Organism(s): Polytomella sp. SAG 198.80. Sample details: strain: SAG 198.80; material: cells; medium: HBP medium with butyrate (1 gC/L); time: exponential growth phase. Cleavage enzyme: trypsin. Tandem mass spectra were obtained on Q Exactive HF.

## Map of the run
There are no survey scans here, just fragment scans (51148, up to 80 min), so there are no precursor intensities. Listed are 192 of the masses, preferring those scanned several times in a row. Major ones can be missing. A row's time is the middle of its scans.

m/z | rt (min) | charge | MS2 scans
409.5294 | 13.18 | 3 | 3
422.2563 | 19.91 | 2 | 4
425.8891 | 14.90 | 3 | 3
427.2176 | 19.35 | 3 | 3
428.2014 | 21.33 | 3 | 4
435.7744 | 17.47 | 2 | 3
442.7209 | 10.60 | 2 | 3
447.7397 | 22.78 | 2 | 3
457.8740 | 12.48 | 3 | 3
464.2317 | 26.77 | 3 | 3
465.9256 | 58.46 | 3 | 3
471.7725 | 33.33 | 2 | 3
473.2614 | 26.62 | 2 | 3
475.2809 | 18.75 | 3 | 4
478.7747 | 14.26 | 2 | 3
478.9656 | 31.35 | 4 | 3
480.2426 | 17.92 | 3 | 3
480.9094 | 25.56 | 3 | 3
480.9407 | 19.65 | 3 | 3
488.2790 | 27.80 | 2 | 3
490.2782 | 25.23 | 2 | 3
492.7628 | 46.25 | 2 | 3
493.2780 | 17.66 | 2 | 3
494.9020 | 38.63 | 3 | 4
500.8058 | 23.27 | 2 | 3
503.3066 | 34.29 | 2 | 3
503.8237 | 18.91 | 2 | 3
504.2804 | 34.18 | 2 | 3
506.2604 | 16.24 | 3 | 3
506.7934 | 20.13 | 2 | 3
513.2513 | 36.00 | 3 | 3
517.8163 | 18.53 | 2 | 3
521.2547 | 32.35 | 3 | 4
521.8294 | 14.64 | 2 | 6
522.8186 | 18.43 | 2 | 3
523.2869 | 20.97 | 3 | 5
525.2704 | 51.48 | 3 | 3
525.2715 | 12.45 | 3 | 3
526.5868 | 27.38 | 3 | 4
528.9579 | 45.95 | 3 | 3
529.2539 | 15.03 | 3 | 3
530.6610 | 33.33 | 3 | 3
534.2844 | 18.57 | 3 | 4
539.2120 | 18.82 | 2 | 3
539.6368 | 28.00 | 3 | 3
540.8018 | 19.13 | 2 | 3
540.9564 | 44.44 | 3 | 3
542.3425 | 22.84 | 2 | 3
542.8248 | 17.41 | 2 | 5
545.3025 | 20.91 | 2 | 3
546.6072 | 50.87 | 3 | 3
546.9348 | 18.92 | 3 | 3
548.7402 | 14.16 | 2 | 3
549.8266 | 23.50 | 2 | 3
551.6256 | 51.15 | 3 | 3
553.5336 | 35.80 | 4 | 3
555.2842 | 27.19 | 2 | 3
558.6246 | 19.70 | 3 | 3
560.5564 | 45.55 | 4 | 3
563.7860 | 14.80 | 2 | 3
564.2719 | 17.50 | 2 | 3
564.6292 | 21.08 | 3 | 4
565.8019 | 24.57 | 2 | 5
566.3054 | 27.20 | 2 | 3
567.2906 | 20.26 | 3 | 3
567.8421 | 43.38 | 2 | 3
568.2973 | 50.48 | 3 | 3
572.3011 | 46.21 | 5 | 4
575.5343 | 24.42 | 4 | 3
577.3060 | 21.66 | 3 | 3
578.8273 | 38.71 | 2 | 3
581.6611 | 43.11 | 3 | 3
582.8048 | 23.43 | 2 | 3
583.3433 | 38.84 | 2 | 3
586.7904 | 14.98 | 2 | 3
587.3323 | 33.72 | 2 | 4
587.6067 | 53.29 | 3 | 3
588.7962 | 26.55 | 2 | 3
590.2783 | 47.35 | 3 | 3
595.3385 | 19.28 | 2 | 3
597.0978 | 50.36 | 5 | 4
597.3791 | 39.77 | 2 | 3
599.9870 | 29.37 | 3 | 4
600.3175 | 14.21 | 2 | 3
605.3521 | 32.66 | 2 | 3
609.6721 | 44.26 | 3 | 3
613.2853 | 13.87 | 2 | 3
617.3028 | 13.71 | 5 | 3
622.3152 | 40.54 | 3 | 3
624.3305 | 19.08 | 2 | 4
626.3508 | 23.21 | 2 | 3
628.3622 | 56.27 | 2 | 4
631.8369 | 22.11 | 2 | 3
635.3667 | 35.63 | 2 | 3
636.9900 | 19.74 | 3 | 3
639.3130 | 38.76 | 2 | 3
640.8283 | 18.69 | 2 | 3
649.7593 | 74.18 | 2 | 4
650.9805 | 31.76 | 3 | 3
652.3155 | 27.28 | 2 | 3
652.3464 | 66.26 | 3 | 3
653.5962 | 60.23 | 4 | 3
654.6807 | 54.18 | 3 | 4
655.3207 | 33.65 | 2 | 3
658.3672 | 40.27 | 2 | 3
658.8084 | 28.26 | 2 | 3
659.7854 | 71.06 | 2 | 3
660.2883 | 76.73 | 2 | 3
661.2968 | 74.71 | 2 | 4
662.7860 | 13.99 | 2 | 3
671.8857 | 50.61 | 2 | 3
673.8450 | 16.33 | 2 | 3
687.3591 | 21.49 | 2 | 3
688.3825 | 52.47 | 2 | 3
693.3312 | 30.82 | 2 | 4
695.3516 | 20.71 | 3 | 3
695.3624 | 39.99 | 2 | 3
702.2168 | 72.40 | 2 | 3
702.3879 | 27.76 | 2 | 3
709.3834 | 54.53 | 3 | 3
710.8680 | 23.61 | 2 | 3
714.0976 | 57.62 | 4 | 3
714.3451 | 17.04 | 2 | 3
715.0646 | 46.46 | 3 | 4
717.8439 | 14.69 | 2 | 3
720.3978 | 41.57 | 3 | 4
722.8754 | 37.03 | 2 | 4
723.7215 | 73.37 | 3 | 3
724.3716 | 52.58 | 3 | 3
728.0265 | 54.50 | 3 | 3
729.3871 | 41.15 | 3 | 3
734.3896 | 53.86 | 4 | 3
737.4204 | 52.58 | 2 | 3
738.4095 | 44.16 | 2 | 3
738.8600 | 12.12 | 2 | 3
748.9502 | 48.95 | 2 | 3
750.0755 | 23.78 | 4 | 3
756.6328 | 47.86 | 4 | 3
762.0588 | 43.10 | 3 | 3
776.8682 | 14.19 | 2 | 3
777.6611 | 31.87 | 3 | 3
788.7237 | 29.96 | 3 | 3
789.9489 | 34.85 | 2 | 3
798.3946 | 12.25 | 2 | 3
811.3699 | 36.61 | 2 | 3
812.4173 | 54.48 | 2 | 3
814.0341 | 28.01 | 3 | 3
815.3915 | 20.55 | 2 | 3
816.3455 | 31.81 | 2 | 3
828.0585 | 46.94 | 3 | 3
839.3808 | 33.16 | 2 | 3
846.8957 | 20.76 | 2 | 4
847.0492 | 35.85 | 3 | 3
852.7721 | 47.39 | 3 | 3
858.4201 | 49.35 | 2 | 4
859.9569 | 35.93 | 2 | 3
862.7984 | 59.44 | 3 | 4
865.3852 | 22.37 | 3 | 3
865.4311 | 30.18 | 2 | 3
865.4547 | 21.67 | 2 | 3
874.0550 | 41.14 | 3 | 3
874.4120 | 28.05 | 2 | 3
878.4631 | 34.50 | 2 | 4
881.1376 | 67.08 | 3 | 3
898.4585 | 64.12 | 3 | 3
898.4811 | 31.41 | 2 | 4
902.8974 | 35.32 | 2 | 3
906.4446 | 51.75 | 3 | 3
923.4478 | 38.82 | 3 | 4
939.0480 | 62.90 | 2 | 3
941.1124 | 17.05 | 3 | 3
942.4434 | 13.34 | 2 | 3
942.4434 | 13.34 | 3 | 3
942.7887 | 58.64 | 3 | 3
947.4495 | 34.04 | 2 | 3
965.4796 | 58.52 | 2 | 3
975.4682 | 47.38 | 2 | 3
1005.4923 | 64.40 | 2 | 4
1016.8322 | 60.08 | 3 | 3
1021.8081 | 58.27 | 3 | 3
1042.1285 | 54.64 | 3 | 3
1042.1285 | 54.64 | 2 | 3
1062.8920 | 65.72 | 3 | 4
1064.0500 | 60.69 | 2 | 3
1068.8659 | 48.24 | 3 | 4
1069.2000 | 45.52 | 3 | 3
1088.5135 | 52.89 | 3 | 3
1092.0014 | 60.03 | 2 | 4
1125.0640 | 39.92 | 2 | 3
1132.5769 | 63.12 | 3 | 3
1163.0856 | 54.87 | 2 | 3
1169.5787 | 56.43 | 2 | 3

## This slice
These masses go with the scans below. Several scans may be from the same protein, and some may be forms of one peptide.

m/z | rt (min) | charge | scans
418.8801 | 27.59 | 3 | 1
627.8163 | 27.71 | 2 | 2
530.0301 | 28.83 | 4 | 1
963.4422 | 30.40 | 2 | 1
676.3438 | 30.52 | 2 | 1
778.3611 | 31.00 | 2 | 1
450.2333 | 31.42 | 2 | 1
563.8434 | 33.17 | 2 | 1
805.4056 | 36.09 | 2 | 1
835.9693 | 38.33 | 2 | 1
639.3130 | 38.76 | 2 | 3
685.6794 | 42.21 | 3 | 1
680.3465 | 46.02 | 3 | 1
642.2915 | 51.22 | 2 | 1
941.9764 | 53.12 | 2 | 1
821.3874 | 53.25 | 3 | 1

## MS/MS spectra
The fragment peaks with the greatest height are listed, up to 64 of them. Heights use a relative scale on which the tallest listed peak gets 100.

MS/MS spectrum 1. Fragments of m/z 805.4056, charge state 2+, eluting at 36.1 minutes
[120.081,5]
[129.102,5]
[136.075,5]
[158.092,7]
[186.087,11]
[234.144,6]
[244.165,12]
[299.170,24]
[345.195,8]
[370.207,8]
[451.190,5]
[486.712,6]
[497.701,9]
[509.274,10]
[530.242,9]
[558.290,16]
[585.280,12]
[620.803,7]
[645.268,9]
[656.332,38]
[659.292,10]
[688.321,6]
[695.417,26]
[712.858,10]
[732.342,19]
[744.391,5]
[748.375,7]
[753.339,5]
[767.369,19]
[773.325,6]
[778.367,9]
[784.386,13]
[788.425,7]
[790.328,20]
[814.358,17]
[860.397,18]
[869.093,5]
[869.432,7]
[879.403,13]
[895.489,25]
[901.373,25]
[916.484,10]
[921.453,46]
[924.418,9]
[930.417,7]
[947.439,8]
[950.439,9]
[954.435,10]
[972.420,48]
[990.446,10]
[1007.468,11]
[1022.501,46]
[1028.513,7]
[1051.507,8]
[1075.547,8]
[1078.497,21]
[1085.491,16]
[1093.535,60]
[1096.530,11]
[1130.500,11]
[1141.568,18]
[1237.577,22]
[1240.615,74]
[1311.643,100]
Explained peaks: 234.14 y(2) | 509.27 y(4) | 656.33 y(5) | 784.39 y(6) | 921.45 y(7) | 1022.50 y(8) | 1093.54 y(9) | 1240.62 y(10) | 620.80 y(10)^2 | 1311.64 y(11) | 712.86 y(12)^2 | 748.38 y(13)^2 | 186.09 b(2) | 299.17 b(3) | 370.21 b(4) | 129.10 y(1)-H2O | 767.37 y(6)-NH3 | 1075.55 y(9)-H2O | 158.09 a(2) | 120.08 immonium F
Putative IDs:
1. NALAFATHQFFQSK 99%
From: asparagine--tRNA ligase (PPAR00522_LOCUS4072, A0A7S0US18, Polytomella parva)

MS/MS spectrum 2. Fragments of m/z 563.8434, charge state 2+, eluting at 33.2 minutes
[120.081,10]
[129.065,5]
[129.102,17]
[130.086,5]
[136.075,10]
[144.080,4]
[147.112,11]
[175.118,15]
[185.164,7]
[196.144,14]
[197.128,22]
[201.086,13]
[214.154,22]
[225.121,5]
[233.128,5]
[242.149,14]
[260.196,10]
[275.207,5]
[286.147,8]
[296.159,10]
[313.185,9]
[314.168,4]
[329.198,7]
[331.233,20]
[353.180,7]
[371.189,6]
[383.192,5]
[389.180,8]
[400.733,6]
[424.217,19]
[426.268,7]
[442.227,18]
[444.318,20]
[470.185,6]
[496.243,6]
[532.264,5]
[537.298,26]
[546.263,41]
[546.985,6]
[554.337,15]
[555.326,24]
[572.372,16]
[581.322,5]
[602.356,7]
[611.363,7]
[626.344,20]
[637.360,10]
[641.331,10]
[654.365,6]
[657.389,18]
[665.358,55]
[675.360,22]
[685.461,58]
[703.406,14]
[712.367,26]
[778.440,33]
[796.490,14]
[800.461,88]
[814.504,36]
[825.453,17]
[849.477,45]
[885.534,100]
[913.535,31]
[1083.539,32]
Explained peaks: 147.11 y(1) | 260.20 y(2) | 331.23 y(3) | 444.32 y(4) | 572.37 y(5) | 685.46 y(6) | 814.50 y(7) | 885.53 y(8) | 242.15 b(2) | 313.19 b(3) | 442.23 b(4) | 129.10 y(1)-H2O | 130.09 y(1)-NH3 | 796.49 y(7)-H2O | 225.12 b(2)-NH3 | 296.16 b(3)-NH3 | 424.22 b(4)-H2O | 537.30 b(5)-H2O | 665.36 b(6)-H2O | 778.44 b(7)-H2O | 849.48 b(8)-H2O | 214.15 a(2) | 555.33 parent-NH3^2 | 201.09 AE internal | 314.17 IAE internal | 353.18 ELQ-H2O internal | 371.19 ELQ internal | 426.27 LQIA internal
Putative IDs:
1. QIAELQIALK 99%
From: asparagine--tRNA ligase (PPAR00522_LOCUS4072, A0A7S0US18, Polytomella parva)
Probable co-eluting peptide: LGLIPNEEIAEHSLR [z=3] - 175.12 y(1) | 641.33 y(5) | 712.37 y(6) | 825.45 y(7) | 1083.54 y(9)

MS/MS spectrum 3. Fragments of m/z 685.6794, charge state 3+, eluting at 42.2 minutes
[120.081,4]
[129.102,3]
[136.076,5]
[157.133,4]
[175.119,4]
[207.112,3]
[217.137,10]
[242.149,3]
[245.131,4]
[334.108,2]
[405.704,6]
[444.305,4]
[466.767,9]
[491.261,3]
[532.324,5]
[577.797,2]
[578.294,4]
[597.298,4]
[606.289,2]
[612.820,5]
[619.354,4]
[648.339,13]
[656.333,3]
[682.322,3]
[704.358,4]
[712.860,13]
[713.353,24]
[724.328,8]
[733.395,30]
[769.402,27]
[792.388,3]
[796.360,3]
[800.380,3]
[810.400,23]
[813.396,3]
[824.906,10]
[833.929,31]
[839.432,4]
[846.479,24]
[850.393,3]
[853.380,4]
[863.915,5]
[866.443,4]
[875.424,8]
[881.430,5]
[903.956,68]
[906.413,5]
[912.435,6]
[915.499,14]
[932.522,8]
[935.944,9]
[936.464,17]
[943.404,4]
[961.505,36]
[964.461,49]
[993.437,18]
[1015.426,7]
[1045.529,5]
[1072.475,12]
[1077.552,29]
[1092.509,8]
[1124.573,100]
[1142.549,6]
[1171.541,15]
Explained peaks: 175.12 y(1) | 444.31 y(3) | 932.52 y(7) | 466.77 y(7)^2 | 612.82 y(9)^2 | 648.34 y(10)^2 | 712.86 y(11)^2 | 769.40 y(12)^2 | 833.93 y(13)^2 | 935.94 y(15)^2 | 242.15 b(3) | 915.50 y(7)-NH3 | 903.96 y(15)-CH4SO^2 | 157.13 a(2) | 334.11 GM(+15.99)E internal | 136.08 immonium Y
Putative IDs:
1. AIGM(+15.99)ELEAYEPYLDLRR 99%
From: asparagine--tRNA ligase (PPAR00522_LOCUS4072, A0A7S0US18, Polytomella parva)

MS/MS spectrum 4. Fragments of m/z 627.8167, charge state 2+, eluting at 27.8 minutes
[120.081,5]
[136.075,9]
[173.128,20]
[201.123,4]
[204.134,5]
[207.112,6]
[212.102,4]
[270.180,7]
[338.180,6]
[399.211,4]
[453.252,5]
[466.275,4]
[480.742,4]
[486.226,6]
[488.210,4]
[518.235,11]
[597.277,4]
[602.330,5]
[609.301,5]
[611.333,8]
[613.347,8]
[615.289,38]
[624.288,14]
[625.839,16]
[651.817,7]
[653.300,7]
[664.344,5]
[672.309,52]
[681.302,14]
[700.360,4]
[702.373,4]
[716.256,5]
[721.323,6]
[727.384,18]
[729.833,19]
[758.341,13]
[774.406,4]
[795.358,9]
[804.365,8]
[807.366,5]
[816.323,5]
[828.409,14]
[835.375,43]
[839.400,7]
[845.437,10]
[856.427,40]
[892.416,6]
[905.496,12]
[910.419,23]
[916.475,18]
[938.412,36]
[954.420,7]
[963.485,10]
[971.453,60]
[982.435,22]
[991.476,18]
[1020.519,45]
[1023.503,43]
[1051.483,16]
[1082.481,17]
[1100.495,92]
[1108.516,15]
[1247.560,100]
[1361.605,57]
Explained peaks: 204.13 y(2) | 602.33 y(6) | 905.50 y(8) | 453.25 y(8)^2 | 1020.52 y(9) | 653.30 b(5) | 807.37 b(7) | 938.41 b(8) | 1051.48 b(9) | 1108.52 b(10) | 207.11 a(2) | 910.42 a(8) | 1023.50 a(9) | 120.08 immonium F
Putative IDs:
1. SFDFRPGMIGK 90%
From: S-adenosylmethionine synthase (PPAR00522_LOCUS7771, A0A7S0YBR9, Polytomella parva)

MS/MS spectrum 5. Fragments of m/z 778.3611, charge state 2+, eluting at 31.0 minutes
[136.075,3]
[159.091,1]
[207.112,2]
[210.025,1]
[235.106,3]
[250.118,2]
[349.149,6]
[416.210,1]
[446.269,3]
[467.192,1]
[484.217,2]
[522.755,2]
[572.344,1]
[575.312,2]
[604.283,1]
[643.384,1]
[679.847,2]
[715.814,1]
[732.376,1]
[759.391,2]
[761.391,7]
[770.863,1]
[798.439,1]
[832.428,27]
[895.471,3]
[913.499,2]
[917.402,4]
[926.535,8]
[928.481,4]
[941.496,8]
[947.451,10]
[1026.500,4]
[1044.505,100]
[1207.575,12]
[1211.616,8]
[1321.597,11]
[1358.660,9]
Explained peaks: 446.27 y(4) | 575.31 y(5) | 761.39 y(6) | 832.43 y(7) | 947.45 y(8) | 1044.51 y(9) | 522.76 y(9)^2 | 1207.58 y(10) | 604.28 y(10)^2 | 1321.60 y(11) | 235.11 b(2) | 349.15 b(3) | 1026.50 y(9)-H2O | 207.11 a(2) | 136.08 immonium Y | 159.09 immonium W
Putative IDs:
1. YANYPDAWETGIR 99%
From: Starch synthase, chloroplastic/amyloplastic (PPAR00522_LOCUS18337, A0A7S0YPD4, Polytomella parva)

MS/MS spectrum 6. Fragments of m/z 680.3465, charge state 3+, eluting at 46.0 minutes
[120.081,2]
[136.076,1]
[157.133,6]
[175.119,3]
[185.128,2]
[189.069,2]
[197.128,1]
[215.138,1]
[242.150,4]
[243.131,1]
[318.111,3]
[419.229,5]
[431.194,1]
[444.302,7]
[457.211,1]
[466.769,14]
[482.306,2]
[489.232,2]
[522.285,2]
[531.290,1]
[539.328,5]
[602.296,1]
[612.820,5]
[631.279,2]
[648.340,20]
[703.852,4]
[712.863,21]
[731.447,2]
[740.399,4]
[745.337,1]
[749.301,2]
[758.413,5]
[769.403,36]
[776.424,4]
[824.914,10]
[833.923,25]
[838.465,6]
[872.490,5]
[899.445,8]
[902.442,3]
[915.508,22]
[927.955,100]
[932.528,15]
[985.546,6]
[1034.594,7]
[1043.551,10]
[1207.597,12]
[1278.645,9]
Relative to scan 3, this peptide measures about 16.00 Da lighter. Shared peaks include that scan's y(3), y(7), y(7)^2, y(9)^2, y(10)^2, y(11)^2, y(12)^2 and y(13)^2. Shifted by that mass, divided by the ion's charge: scan 3's y(15)^2 to 927.96.
Explained peaks: 175.12 y(1) | 444.30 y(3) | 932.53 y(7) | 466.77 y(7)^2 | 531.29 y(8)^2 | 612.82 y(9)^2 | 648.34 y(10)^2 | 712.86 y(11)^2 | 769.40 y(12)^2 | 833.92 y(13)^2 | 899.45 y(14)^2 | 927.96 y(15)^2 | 185.13 b(2) | 242.15 b(3) | 915.51 y(7)-NH3 | 522.29 y(8)-H2O^2 | 1278.65 y(10)-NH3 | 703.85 y(11)-H2O^2 | 824.91 y(13)-H2O^2 | 157.13 a(2) | 189.07 GM internal | 318.11 GME internal | 431.19 IGME internal | 489.23 PYLD internal | 758.41 PYLDLR internal | 136.08 immonium Y
Putative IDs:
1. AIGMELEAYEPYLDLRR 99%
From: asparagine--tRNA ligase (PPAR00522_LOCUS4072, A0A7S0US18, Polytomella parva)

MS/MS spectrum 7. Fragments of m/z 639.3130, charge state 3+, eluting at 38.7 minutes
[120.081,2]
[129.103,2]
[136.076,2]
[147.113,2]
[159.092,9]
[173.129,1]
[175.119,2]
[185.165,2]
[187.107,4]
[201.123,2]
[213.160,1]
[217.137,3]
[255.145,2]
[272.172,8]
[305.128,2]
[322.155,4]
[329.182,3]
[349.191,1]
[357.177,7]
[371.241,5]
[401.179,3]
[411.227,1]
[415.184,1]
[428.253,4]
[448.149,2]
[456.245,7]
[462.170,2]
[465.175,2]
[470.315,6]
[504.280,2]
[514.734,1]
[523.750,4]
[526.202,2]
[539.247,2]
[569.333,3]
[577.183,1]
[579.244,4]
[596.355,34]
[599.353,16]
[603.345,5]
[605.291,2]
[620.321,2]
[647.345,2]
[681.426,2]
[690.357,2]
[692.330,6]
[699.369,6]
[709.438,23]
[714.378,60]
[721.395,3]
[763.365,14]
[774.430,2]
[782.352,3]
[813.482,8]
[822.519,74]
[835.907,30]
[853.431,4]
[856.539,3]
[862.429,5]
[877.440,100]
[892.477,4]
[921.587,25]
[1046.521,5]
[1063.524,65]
Explained peaks: none
Putative IDs: unidentified

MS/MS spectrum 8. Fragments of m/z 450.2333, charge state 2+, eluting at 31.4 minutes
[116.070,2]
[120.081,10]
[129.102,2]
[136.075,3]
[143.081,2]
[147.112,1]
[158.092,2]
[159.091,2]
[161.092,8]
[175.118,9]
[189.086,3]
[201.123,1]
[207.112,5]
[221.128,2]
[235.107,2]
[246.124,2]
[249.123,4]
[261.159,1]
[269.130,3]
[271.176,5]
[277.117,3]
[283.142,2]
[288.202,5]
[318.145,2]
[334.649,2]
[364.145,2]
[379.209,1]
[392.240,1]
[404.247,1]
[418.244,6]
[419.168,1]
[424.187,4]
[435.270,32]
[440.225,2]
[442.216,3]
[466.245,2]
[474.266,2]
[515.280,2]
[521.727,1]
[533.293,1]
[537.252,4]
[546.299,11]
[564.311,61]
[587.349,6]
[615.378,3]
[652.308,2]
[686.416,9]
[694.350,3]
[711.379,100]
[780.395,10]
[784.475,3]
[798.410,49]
Explained peaks: 175.12 y(1) | 288.20 y(2) | 435.27 y(3) | 564.31 y(4) | 711.38 y(5) | 798.41 y(6) | 189.09 b(2) | 158.09 y(1)-NH3 | 271.18 y(2)-NH3 | 418.24 y(3)-NH3 | 546.30 y(4)-H2O | 694.35 y(5)-NH3 | 780.40 y(6)-H2O | 318.15 b(3)-H2O | 161.09 a(2) | 207.11 SF-CO internal | 235.11 SF internal | 249.12 FE-CO internal | 261.16 FL internal | 277.12 FE internal | 424.19 FEF internal | 120.08 immonium F
Putative IDs:
1. TSFEFLR 99%
From: asparagine--tRNA ligase (PPAR00522_LOCUS4072, A0A7S0US18, Polytomella parva)

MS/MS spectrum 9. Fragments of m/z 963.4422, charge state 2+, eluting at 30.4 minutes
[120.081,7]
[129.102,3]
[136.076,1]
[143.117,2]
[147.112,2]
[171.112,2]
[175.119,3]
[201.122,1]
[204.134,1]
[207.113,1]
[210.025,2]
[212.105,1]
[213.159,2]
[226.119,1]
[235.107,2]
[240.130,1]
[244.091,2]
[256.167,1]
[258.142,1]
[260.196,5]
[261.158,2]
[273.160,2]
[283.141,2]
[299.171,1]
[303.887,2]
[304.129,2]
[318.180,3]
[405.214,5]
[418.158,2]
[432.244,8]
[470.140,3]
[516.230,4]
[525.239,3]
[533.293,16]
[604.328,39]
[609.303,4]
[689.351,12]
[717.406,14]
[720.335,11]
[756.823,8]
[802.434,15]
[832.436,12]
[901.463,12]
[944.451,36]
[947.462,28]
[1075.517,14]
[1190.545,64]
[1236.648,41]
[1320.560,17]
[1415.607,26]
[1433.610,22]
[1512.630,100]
Explained peaks: 147.11 y(1) | 260.20 y(2) | 432.24 y(4) | 533.29 y(5) | 604.33 y(6) | 717.41 y(7) | 832.44 y(8) | 947.46 y(9) | 1075.52 y(10) | 1190.55 y(11) | 171.11 b(2) | 318.18 b(3) | 405.21 b(4) | 129.10 y(1)-H2O | 1415.61 y(13)-H2O | 143.12 a(2) | 207.11 FS-CO internal | 235.11 FS internal | 244.09 NE internal | 261.16 IF internal | 418.16 SSNE internal | 120.08 immonium F
Putative IDs:
1. GIFSSNEDQDDIATGDLK via the M+1 peak 99%
From: TAP42-like protein (PPAR00522_LOCUS958, A0A7S0UMY0, Polytomella parva)

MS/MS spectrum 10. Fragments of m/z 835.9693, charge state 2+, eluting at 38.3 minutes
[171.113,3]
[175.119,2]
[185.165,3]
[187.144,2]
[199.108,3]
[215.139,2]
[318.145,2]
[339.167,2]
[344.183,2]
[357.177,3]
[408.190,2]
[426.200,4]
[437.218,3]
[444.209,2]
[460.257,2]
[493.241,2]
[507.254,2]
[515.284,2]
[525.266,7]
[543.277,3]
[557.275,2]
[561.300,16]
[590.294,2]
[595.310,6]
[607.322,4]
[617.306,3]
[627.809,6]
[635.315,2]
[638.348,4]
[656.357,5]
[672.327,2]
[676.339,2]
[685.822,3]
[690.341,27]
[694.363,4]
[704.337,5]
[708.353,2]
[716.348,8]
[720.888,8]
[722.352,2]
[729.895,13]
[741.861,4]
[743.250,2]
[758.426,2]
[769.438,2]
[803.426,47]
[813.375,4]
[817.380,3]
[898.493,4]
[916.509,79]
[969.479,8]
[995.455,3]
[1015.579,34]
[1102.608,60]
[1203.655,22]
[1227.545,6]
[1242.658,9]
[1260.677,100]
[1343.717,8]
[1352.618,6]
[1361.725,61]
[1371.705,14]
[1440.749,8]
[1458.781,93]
Explained peaks: 175.12 y(1) | 561.30 y(5) | 690.34 y(6) | 803.43 y(7) | 916.51 y(8) | 1015.58 y(9) | 1102.61 y(10) | 1203.66 y(11) | 1260.68 y(12) | 1361.73 y(13) | 1458.78 y(14) | 729.90 y(14)^2 | 656.36 b(7) | 672.33 y(6)-H2O | 898.49 y(8)-H2O | 1242.66 y(12)-H2O | 1343.72 y(13)-H2O | 720.89 y(14)-H2O^2 | 638.35 b(7)-H2O | 185.17 a(2) | 171.11 PT-CO internal | 199.11 PT internal | 357.18 PTGT internal | 444.21 PTGTS internal | 543.28 PTGTSV internal
Putative IDs:
1. LVPTGTSVLIEGELSR 99%
From: asparagine--tRNA ligase (PPAR00522_LOCUS4072, A0A7S0US18, Polytomella parva)

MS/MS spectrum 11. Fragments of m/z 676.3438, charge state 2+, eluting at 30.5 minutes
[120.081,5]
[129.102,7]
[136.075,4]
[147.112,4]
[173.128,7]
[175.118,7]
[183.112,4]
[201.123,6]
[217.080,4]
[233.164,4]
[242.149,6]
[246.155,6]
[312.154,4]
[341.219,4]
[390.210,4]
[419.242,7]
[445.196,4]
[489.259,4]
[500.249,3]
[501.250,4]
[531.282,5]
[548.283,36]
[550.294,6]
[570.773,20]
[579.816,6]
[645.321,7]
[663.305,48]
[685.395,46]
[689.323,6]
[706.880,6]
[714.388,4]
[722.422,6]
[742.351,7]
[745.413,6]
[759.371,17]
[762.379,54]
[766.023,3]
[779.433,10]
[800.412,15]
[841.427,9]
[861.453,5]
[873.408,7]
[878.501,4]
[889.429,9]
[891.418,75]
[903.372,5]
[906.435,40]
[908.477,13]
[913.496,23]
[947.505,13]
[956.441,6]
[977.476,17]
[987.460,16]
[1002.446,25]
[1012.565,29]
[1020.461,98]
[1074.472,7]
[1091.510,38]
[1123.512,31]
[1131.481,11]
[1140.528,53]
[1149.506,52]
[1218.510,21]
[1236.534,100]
Explained peaks: 175.12 y(1) | 246.16 y(2) | 531.28 y(5) | 645.32 y(6) | 759.37 y(7) | 906.44 y(8) | 977.48 y(9) | 1091.51 y(10) | 742.35 y(7)-NH3 | 1074.47 y(10)-NH3 | 233.16 a(2) | 120.08 immonium F
Putative IDs:
1. LFNAFNNAVDAR 90%
From: TAP42-like protein (PPAR00522_LOCUS958, A0A7S0UMY0, Polytomella parva)

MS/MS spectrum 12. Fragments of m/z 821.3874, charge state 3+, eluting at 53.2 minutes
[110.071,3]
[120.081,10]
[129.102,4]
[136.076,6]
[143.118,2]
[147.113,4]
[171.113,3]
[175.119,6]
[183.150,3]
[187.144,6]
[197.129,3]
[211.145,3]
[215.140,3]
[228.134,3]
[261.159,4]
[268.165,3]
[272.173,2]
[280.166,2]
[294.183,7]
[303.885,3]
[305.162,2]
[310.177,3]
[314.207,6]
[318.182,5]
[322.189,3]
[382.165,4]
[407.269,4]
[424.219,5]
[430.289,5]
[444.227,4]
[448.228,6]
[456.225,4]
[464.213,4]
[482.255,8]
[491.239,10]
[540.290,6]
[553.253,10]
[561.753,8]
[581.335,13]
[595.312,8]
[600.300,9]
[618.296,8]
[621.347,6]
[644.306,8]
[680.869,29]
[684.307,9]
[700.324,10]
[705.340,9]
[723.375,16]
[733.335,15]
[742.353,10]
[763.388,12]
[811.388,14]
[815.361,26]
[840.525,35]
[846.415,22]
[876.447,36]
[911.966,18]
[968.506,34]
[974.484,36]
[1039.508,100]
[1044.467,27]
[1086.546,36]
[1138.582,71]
Explained peaks: 147.11 y(1) | 310.18 y(2) | 424.22 y(3) | 553.25 y(4) | 700.32 y(5) | 815.36 y(6) | 1044.47 y(8) | 733.34 b(6) | 846.42 b(7) | 974.48 b(8) | 129.10 y(1)-H2O | 644.31 b(11)-H2O^2 | 705.34 a(6) | 444.23 MALQ internal | 120.08 immonium F | 136.08 immonium Y
Putative IDs:
1. KC(+57.02)EIMALQMAELTQDFENYK 99%
From: GrpE protein homolog (PPAR00522_LOCUS13017, A0A7S0V586, Polytomella parva)

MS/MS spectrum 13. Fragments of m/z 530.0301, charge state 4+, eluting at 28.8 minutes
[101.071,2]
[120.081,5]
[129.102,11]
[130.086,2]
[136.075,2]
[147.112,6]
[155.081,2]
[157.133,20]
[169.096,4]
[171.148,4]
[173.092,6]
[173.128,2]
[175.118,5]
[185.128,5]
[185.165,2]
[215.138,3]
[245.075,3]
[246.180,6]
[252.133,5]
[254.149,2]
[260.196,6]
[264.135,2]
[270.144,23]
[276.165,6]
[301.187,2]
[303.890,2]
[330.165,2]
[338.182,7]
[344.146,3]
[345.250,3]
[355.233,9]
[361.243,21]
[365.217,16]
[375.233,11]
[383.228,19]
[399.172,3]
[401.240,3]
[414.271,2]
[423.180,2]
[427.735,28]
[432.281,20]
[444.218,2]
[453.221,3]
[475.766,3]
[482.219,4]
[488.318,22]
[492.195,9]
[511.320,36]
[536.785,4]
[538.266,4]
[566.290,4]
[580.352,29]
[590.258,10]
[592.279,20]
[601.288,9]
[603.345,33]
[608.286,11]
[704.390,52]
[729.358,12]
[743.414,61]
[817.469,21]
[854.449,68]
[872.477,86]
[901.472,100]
Explained peaks: 175.12 y(1) | 276.17 y(2) | 375.23 y(3) | 488.32 y(4) | 603.35 y(5) | 704.39 y(6) | 817.47 y(7) | 601.29 b(11)^2 | 592.28 b(11)-H2O^2 | 173.09 a(2) | 330.17 ELS internal
Putative IDs:
1. AELSKEDADKNVLTDLVTR 90%
From: GrpE protein homolog (PPAR00522_LOCUS13017, A0A7S0V586, Polytomella parva)

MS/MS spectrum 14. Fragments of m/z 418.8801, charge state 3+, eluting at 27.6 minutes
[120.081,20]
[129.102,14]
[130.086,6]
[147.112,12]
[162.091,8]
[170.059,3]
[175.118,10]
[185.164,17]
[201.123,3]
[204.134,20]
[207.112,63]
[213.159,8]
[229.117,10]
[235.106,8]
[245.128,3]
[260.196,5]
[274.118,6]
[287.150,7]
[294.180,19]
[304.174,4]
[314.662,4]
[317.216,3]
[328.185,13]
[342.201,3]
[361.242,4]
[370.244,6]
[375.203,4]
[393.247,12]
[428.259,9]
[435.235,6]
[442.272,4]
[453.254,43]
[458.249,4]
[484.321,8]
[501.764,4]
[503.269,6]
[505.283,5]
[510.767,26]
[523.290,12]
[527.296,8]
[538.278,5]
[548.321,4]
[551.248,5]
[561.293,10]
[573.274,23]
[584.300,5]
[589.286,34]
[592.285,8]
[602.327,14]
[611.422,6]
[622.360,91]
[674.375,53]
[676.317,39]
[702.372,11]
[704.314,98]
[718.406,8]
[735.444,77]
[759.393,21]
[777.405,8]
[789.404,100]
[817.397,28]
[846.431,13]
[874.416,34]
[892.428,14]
The same neutral mass as scan 4, in a different charge state and at about the same time. Shared peaks include that scan's y(2), y(6) and y(8)^2.
Explained peaks: 147.11 y(1) | 204.13 y(2) | 317.22 y(3) | 505.28 y(5) | 602.33 y(6) | 453.25 y(8)^2 | 510.77 y(9)^2 | 584.30 y(10)^2 | 235.11 b(2) | 129.10 y(1)-H2O | 130.09 y(1)-NH3 | 501.76 y(9)-H2O^2 | 207.11 a(2) | 458.25 FRPG internal | 120.08 immonium F
Putative IDs:
1. SFDFRPGMIGK 99%
From: S-adenosylmethionine synthase (PPAR00522_LOCUS7771, A0A7S0YBR9, Polytomella parva)

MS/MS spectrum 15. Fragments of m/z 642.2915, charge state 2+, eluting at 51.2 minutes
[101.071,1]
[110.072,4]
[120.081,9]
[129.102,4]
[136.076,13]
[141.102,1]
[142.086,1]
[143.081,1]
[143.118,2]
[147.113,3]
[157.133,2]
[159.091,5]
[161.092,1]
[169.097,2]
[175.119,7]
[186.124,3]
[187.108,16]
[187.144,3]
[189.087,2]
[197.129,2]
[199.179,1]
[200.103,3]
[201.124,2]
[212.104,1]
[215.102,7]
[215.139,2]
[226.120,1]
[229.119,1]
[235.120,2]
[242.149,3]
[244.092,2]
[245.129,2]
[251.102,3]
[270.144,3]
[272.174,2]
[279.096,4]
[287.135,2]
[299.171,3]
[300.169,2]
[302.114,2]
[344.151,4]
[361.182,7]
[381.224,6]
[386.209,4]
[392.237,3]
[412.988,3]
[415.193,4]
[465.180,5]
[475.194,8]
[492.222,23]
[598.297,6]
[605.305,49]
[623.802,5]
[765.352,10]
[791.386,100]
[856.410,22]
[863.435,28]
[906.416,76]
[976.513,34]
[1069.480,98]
Explained peaks: 175.12 y(1) | 361.18 y(3) | 492.22 y(4) | 605.31 y(5) | 791.39 y(6) | 906.42 y(7) | 1069.48 y(8) | 215.10 b(2) | 287.14 y(2)-NH3 | 344.15 y(3)-NH3 | 475.19 y(4)-NH3 | 187.11 a(2) | 251.10 YD-CO internal | 272.17 WL-CO internal | 279.10 YD internal | 300.17 WL internal | 302.11 DW internal | 465.18 YDW internal | 136.08 immonium Y | 159.09 immonium W
Putative IDs:
1. DVYDWLMGER 99%
From: Starch synthase, chloroplastic/amyloplastic (PPAR00522_LOCUS18337, A0A7S0YPD4, Polytomella parva)

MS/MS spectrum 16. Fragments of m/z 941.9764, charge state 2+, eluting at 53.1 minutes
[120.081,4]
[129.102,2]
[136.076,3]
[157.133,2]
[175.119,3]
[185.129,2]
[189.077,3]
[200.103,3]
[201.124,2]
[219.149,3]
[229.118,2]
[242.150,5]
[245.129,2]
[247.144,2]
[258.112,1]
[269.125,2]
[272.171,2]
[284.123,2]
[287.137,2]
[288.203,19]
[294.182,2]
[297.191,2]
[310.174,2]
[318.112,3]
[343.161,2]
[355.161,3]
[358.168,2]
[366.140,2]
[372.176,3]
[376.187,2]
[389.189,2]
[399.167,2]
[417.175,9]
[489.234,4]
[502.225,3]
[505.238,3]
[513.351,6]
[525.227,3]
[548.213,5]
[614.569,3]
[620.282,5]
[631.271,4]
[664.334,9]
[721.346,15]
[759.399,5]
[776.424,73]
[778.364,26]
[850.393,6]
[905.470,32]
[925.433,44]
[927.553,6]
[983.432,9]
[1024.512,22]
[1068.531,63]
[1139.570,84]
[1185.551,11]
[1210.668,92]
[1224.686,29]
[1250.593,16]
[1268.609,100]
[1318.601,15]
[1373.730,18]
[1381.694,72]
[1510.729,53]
Relative to scan 6, this peptide measures about 156.08 Da lighter. Recurring here: scan 6's b(2), b(3) and y(1).
Explained peaks: 175.12 y(1) | 288.20 y(2) | 776.42 y(6) | 905.47 y(7) | 1068.53 y(8) | 1139.57 y(9) | 1268.61 y(10) | 1381.69 y(11) | 1510.73 y(12) | 185.13 b(2) | 242.15 b(3) | 502.23 b(5) | 759.40 y(6)-NH3 | 1250.59 y(10)-H2O | 157.13 a(2) | 201.12 LD-CO internal | 229.12 LD internal | 318.11 GME internal | 372.18 ELE internal | 489.23 PYLD internal | 136.08 immonium Y
Putative IDs:
1. AIGMELEAYEPYLDLR 90%
From: asparagine--tRNA ligase (PPAR00522_LOCUS4072, A0A7S0US18, Polytomella parva)
Probable co-eluting peptide: SEISDNTIYLPTLYPADSVLDIKPR [z=3] - 272.17 y(2) | 513.35 y(4) | 927.55 y(8) | 1210.67 y(11) | 1373.73 y(12)

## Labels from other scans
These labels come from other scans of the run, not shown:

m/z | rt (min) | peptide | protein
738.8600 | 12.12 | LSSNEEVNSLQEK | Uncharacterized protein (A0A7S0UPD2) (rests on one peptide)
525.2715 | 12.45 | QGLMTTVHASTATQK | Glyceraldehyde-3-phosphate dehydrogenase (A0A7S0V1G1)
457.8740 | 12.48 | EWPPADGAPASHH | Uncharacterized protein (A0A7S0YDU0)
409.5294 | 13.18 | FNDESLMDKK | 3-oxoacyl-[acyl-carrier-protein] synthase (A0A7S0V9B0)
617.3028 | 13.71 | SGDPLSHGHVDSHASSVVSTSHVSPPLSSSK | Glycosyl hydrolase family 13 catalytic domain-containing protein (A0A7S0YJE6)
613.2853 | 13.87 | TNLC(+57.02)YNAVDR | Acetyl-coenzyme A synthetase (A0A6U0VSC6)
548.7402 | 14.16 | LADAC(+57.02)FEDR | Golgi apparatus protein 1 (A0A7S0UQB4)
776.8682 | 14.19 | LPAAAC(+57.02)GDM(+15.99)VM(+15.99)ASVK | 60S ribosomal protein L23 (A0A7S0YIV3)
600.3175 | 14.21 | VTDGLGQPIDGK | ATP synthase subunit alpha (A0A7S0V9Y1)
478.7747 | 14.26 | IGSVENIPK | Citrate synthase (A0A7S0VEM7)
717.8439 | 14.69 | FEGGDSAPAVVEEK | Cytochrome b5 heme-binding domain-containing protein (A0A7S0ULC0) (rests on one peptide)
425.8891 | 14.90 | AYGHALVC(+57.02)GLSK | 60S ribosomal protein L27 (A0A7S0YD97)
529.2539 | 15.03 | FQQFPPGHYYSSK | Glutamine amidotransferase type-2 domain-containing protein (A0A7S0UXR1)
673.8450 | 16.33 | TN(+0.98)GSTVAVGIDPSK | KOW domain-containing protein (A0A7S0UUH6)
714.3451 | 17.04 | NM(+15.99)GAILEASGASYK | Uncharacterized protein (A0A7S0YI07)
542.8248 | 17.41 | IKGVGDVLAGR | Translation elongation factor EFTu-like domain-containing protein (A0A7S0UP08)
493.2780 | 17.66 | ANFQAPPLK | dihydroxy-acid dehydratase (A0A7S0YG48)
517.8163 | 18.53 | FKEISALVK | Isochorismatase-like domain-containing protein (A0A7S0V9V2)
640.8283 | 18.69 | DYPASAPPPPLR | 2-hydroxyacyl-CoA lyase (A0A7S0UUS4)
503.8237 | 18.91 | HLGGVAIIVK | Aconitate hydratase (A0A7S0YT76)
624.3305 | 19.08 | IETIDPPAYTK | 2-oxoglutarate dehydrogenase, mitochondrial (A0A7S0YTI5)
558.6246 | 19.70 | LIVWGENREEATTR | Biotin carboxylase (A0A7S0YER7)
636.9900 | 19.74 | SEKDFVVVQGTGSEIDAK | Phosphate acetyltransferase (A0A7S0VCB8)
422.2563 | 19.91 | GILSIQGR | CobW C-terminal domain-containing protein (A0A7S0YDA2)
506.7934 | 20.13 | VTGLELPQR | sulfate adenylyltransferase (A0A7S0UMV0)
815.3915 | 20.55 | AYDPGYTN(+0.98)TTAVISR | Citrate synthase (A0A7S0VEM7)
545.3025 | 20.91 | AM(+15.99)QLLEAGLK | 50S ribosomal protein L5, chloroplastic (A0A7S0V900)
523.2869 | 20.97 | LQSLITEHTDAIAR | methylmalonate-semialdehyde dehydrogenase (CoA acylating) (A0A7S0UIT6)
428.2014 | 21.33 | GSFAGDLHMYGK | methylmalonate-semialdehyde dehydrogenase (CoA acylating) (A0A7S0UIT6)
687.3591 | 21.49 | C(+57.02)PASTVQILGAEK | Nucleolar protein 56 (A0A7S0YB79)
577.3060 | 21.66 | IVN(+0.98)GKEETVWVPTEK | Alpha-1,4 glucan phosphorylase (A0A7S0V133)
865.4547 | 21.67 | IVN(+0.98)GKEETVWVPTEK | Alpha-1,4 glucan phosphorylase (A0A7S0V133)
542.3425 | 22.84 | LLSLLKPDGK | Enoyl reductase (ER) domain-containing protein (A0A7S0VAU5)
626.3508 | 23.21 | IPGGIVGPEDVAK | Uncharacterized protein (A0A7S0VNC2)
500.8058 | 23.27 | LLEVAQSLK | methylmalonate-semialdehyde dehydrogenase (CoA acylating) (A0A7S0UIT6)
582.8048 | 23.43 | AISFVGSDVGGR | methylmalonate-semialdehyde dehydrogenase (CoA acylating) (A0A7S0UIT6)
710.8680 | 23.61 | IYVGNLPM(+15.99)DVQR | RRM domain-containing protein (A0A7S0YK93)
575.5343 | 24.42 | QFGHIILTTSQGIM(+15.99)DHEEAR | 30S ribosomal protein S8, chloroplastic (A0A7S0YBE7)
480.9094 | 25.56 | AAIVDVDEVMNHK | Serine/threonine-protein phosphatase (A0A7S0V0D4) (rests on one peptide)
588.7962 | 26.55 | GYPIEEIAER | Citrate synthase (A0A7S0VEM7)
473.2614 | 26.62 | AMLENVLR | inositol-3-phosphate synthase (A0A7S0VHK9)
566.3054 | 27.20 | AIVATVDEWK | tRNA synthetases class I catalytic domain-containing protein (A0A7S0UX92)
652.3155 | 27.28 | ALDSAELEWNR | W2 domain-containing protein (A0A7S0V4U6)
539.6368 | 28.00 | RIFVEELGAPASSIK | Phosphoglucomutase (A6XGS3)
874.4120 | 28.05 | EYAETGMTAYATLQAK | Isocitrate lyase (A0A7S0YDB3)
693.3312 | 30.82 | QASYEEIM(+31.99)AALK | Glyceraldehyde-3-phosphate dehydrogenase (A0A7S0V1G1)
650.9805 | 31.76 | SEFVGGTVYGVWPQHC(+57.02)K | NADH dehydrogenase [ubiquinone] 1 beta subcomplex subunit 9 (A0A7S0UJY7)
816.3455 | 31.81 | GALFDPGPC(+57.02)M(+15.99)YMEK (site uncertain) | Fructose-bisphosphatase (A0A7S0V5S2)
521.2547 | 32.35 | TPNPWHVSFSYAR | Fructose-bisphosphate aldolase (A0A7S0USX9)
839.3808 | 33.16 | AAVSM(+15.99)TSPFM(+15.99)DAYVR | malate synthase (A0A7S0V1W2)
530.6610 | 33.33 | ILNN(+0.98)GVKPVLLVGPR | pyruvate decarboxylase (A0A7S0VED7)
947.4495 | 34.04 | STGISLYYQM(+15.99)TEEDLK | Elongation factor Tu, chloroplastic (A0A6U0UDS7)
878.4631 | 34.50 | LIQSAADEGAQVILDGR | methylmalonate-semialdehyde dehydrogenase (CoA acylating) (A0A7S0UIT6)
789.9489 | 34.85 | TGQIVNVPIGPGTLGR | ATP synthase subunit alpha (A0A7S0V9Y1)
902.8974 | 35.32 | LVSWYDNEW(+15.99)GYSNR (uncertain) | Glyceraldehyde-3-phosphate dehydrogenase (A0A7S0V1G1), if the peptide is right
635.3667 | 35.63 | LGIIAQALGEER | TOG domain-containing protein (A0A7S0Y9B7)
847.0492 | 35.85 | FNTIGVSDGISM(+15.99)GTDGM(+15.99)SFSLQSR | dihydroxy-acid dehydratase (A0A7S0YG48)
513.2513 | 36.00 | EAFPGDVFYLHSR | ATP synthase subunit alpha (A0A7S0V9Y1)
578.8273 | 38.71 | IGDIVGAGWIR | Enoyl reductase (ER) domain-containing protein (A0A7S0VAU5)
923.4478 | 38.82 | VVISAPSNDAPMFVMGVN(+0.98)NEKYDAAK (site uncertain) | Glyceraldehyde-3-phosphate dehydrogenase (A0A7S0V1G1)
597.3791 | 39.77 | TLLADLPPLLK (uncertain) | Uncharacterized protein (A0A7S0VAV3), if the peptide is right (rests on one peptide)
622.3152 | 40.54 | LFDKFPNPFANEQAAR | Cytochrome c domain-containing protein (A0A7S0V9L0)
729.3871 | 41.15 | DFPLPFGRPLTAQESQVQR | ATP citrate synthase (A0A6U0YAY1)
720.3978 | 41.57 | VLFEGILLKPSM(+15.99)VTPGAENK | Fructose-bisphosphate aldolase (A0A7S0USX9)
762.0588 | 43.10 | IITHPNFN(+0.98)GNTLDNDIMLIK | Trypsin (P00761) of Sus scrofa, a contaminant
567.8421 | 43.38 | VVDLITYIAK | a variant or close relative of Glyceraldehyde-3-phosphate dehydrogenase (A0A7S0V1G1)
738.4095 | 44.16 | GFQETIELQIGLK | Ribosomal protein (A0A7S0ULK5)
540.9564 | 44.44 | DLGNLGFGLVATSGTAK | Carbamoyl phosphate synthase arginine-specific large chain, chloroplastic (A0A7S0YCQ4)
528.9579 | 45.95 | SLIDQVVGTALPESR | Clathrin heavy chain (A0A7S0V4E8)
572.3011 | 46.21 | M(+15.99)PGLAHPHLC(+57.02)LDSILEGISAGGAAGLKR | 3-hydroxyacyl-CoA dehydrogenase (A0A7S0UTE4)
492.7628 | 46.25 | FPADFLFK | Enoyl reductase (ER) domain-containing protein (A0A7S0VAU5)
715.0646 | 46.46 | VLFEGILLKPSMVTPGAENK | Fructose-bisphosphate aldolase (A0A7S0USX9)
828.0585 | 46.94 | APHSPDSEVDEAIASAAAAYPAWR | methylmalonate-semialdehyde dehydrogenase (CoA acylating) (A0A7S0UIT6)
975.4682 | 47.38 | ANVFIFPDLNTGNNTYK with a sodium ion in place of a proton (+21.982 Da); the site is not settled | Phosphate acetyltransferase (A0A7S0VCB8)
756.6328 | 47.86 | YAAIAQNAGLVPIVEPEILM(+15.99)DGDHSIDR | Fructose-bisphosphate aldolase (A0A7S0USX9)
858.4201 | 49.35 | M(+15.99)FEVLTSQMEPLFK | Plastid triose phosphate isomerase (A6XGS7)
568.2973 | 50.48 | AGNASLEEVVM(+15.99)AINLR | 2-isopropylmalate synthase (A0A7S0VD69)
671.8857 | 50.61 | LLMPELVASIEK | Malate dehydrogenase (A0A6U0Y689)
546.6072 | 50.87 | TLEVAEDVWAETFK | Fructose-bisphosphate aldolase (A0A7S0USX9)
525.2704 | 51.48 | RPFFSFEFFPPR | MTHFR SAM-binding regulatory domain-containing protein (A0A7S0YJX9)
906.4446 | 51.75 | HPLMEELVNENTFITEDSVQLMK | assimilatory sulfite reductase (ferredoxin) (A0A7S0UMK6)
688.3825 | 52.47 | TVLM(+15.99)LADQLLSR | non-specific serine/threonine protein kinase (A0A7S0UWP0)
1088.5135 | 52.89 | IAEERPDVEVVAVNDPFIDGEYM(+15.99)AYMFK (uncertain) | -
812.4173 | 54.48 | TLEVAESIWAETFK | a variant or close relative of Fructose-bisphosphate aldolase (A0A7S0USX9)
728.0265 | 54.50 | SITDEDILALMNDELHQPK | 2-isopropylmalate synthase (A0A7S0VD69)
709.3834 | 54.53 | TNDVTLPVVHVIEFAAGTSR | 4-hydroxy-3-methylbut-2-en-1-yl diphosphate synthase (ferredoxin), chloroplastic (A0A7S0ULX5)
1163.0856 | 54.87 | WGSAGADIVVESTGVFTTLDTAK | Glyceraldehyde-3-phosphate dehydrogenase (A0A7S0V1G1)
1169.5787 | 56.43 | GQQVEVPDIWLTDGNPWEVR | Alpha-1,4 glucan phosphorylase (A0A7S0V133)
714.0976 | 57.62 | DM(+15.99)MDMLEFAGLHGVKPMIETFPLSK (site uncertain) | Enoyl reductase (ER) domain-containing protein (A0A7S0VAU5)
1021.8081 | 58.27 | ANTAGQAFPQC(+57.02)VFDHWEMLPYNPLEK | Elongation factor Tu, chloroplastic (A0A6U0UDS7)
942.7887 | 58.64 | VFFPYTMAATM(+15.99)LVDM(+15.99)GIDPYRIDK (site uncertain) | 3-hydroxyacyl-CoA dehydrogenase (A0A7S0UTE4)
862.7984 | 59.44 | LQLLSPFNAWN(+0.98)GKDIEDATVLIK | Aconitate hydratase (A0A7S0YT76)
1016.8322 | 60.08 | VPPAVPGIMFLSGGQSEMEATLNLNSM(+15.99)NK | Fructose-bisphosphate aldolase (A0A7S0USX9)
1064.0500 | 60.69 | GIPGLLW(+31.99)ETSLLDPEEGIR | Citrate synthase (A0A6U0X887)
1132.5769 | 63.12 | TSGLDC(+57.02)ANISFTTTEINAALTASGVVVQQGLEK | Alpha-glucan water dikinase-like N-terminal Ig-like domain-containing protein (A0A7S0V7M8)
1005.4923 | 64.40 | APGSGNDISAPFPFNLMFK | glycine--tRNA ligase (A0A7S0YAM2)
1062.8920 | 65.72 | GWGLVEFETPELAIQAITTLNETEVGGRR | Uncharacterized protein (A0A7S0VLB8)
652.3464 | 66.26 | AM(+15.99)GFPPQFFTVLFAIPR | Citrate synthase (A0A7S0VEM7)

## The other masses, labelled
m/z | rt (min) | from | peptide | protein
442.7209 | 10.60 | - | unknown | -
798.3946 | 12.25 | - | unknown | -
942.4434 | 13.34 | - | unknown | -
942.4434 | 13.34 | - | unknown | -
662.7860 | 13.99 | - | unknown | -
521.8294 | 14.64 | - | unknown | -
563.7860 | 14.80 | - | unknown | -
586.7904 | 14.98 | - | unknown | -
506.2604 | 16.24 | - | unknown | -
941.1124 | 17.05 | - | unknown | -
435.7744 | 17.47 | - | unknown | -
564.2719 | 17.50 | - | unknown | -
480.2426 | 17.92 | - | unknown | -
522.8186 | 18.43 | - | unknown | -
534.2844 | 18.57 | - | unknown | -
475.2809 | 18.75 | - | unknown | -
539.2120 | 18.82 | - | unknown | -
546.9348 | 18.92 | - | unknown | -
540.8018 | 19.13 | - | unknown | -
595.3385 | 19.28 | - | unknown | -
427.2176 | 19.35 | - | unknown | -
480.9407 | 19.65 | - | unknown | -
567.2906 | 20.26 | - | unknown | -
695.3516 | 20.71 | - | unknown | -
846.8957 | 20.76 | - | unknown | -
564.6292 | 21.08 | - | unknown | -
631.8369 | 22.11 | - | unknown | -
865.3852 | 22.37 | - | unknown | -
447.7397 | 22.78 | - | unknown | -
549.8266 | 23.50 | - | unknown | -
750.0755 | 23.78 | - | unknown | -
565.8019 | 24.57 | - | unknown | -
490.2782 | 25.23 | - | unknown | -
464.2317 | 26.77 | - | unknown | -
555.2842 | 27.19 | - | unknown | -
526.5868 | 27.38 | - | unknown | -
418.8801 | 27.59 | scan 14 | SFDFRPGMIGK | S-adenosylmethionine synthase (A0A7S0YBR9)
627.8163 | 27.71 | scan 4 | SFDFRPGMIGK | S-adenosylmethionine synthase (A0A7S0YBR9)
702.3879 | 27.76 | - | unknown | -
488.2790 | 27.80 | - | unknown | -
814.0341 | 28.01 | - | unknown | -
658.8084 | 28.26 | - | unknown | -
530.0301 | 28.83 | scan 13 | AELSKEDADKNVLTDLVTR | GrpE protein homolog (A0A7S0V586)
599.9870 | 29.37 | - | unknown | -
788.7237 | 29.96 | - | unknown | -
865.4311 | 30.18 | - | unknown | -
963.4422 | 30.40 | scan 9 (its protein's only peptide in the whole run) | GIFSSNEDQDDIATGDLK via the M+1 peak | TAP42-like protein (A0A7S0UMY0) (rests on one peptide)
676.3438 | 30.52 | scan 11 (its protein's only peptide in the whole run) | LFNAFNNAVDAR | TAP42-like protein (A0A7S0UMY0) (rests on one peptide)
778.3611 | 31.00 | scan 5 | YANYPDAWETGIR | Starch synthase, chloroplastic/amyloplastic (A0A7S0YPD4)
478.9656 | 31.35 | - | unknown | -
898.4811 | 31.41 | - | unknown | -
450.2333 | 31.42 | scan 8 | TSFEFLR | asparagine--tRNA ligase (A0A7S0US18)
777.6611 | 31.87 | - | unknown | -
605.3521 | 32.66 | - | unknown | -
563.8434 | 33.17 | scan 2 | QIAELQIALK | asparagine--tRNA ligase (A0A7S0US18)
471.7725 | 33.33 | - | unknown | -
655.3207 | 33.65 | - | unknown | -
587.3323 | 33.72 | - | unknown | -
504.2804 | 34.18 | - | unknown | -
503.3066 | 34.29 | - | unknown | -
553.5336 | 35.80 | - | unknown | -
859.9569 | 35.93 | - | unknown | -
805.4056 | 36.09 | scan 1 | NALAFATHQFFQSK | asparagine--tRNA ligase (A0A7S0US18)
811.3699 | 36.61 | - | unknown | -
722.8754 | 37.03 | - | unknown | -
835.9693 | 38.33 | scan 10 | LVPTGTSVLIEGELSR | asparagine--tRNA ligase (A0A7S0US18)
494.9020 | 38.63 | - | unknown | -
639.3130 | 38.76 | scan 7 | unknown | -
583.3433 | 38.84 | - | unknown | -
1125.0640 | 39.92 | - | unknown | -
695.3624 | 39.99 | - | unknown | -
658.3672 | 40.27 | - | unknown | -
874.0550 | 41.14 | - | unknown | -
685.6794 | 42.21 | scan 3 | AIGM(+15.99)ELEAYEPYLDLRR | asparagine--tRNA ligase (A0A7S0US18)
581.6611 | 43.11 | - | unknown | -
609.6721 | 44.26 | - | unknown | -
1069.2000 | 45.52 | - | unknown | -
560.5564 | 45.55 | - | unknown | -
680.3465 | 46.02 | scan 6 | AIGMELEAYEPYLDLRR | asparagine--tRNA ligase (A0A7S0US18)
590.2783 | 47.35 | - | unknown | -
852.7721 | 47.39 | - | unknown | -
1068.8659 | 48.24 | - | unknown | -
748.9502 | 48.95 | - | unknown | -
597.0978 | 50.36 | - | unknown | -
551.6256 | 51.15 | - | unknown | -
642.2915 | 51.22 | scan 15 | DVYDWLMGER | Starch synthase, chloroplastic/amyloplastic (A0A7S0YPD4)
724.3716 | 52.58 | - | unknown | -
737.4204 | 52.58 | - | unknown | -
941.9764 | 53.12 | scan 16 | AIGMELEAYEPYLDLR | asparagine--tRNA ligase (A0A7S0US18)
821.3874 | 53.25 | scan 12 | KC(+57.02)EIMALQMAELTQDFENYK | GrpE protein homolog (A0A7S0V586)
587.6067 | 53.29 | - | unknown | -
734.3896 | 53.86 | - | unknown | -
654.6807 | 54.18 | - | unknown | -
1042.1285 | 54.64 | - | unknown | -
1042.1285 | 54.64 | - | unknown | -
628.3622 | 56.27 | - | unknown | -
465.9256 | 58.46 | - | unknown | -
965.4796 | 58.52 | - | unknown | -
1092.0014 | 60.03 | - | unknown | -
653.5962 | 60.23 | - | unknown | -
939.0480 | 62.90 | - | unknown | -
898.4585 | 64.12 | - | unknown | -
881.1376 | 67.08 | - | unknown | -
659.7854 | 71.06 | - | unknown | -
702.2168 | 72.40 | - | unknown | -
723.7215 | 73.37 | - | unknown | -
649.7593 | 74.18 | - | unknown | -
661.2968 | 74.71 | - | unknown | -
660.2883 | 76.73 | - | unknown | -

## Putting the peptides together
- Scans 1, 2, 3, 6, 8, 10 and 16: 6 peptides of asparagine--tRNA ligase (PPAR00522_LOCUS4072, A0A7S0US18, Polytomella parva). These scans cover residues 60-69, 157-172, 206-212, 232-245 and 577-593 of its 634 residues.
- Scans 5 and 15: 2 peptides of Starch synthase, chloroplastic/amyloplastic (PPAR00522_LOCUS18337, A0A7S0YPD4, Polytomella parva). These scans cover residues 201-213 and 483-492 of its 649 residues.
- Scans 9 and 11: 2 peptides of TAP42-like protein (PPAR00522_LOCUS958, A0A7S0UMY0, Polytomella parva). These scans cover residues 42-71 of its 358 residues.
- Scans 12 and 13: 2 peptides of GrpE protein homolog (PPAR00522_LOCUS13017, A0A7S0V586, Polytomella parva). These scans cover residues 100-118 and 146-165 of its 300 residues.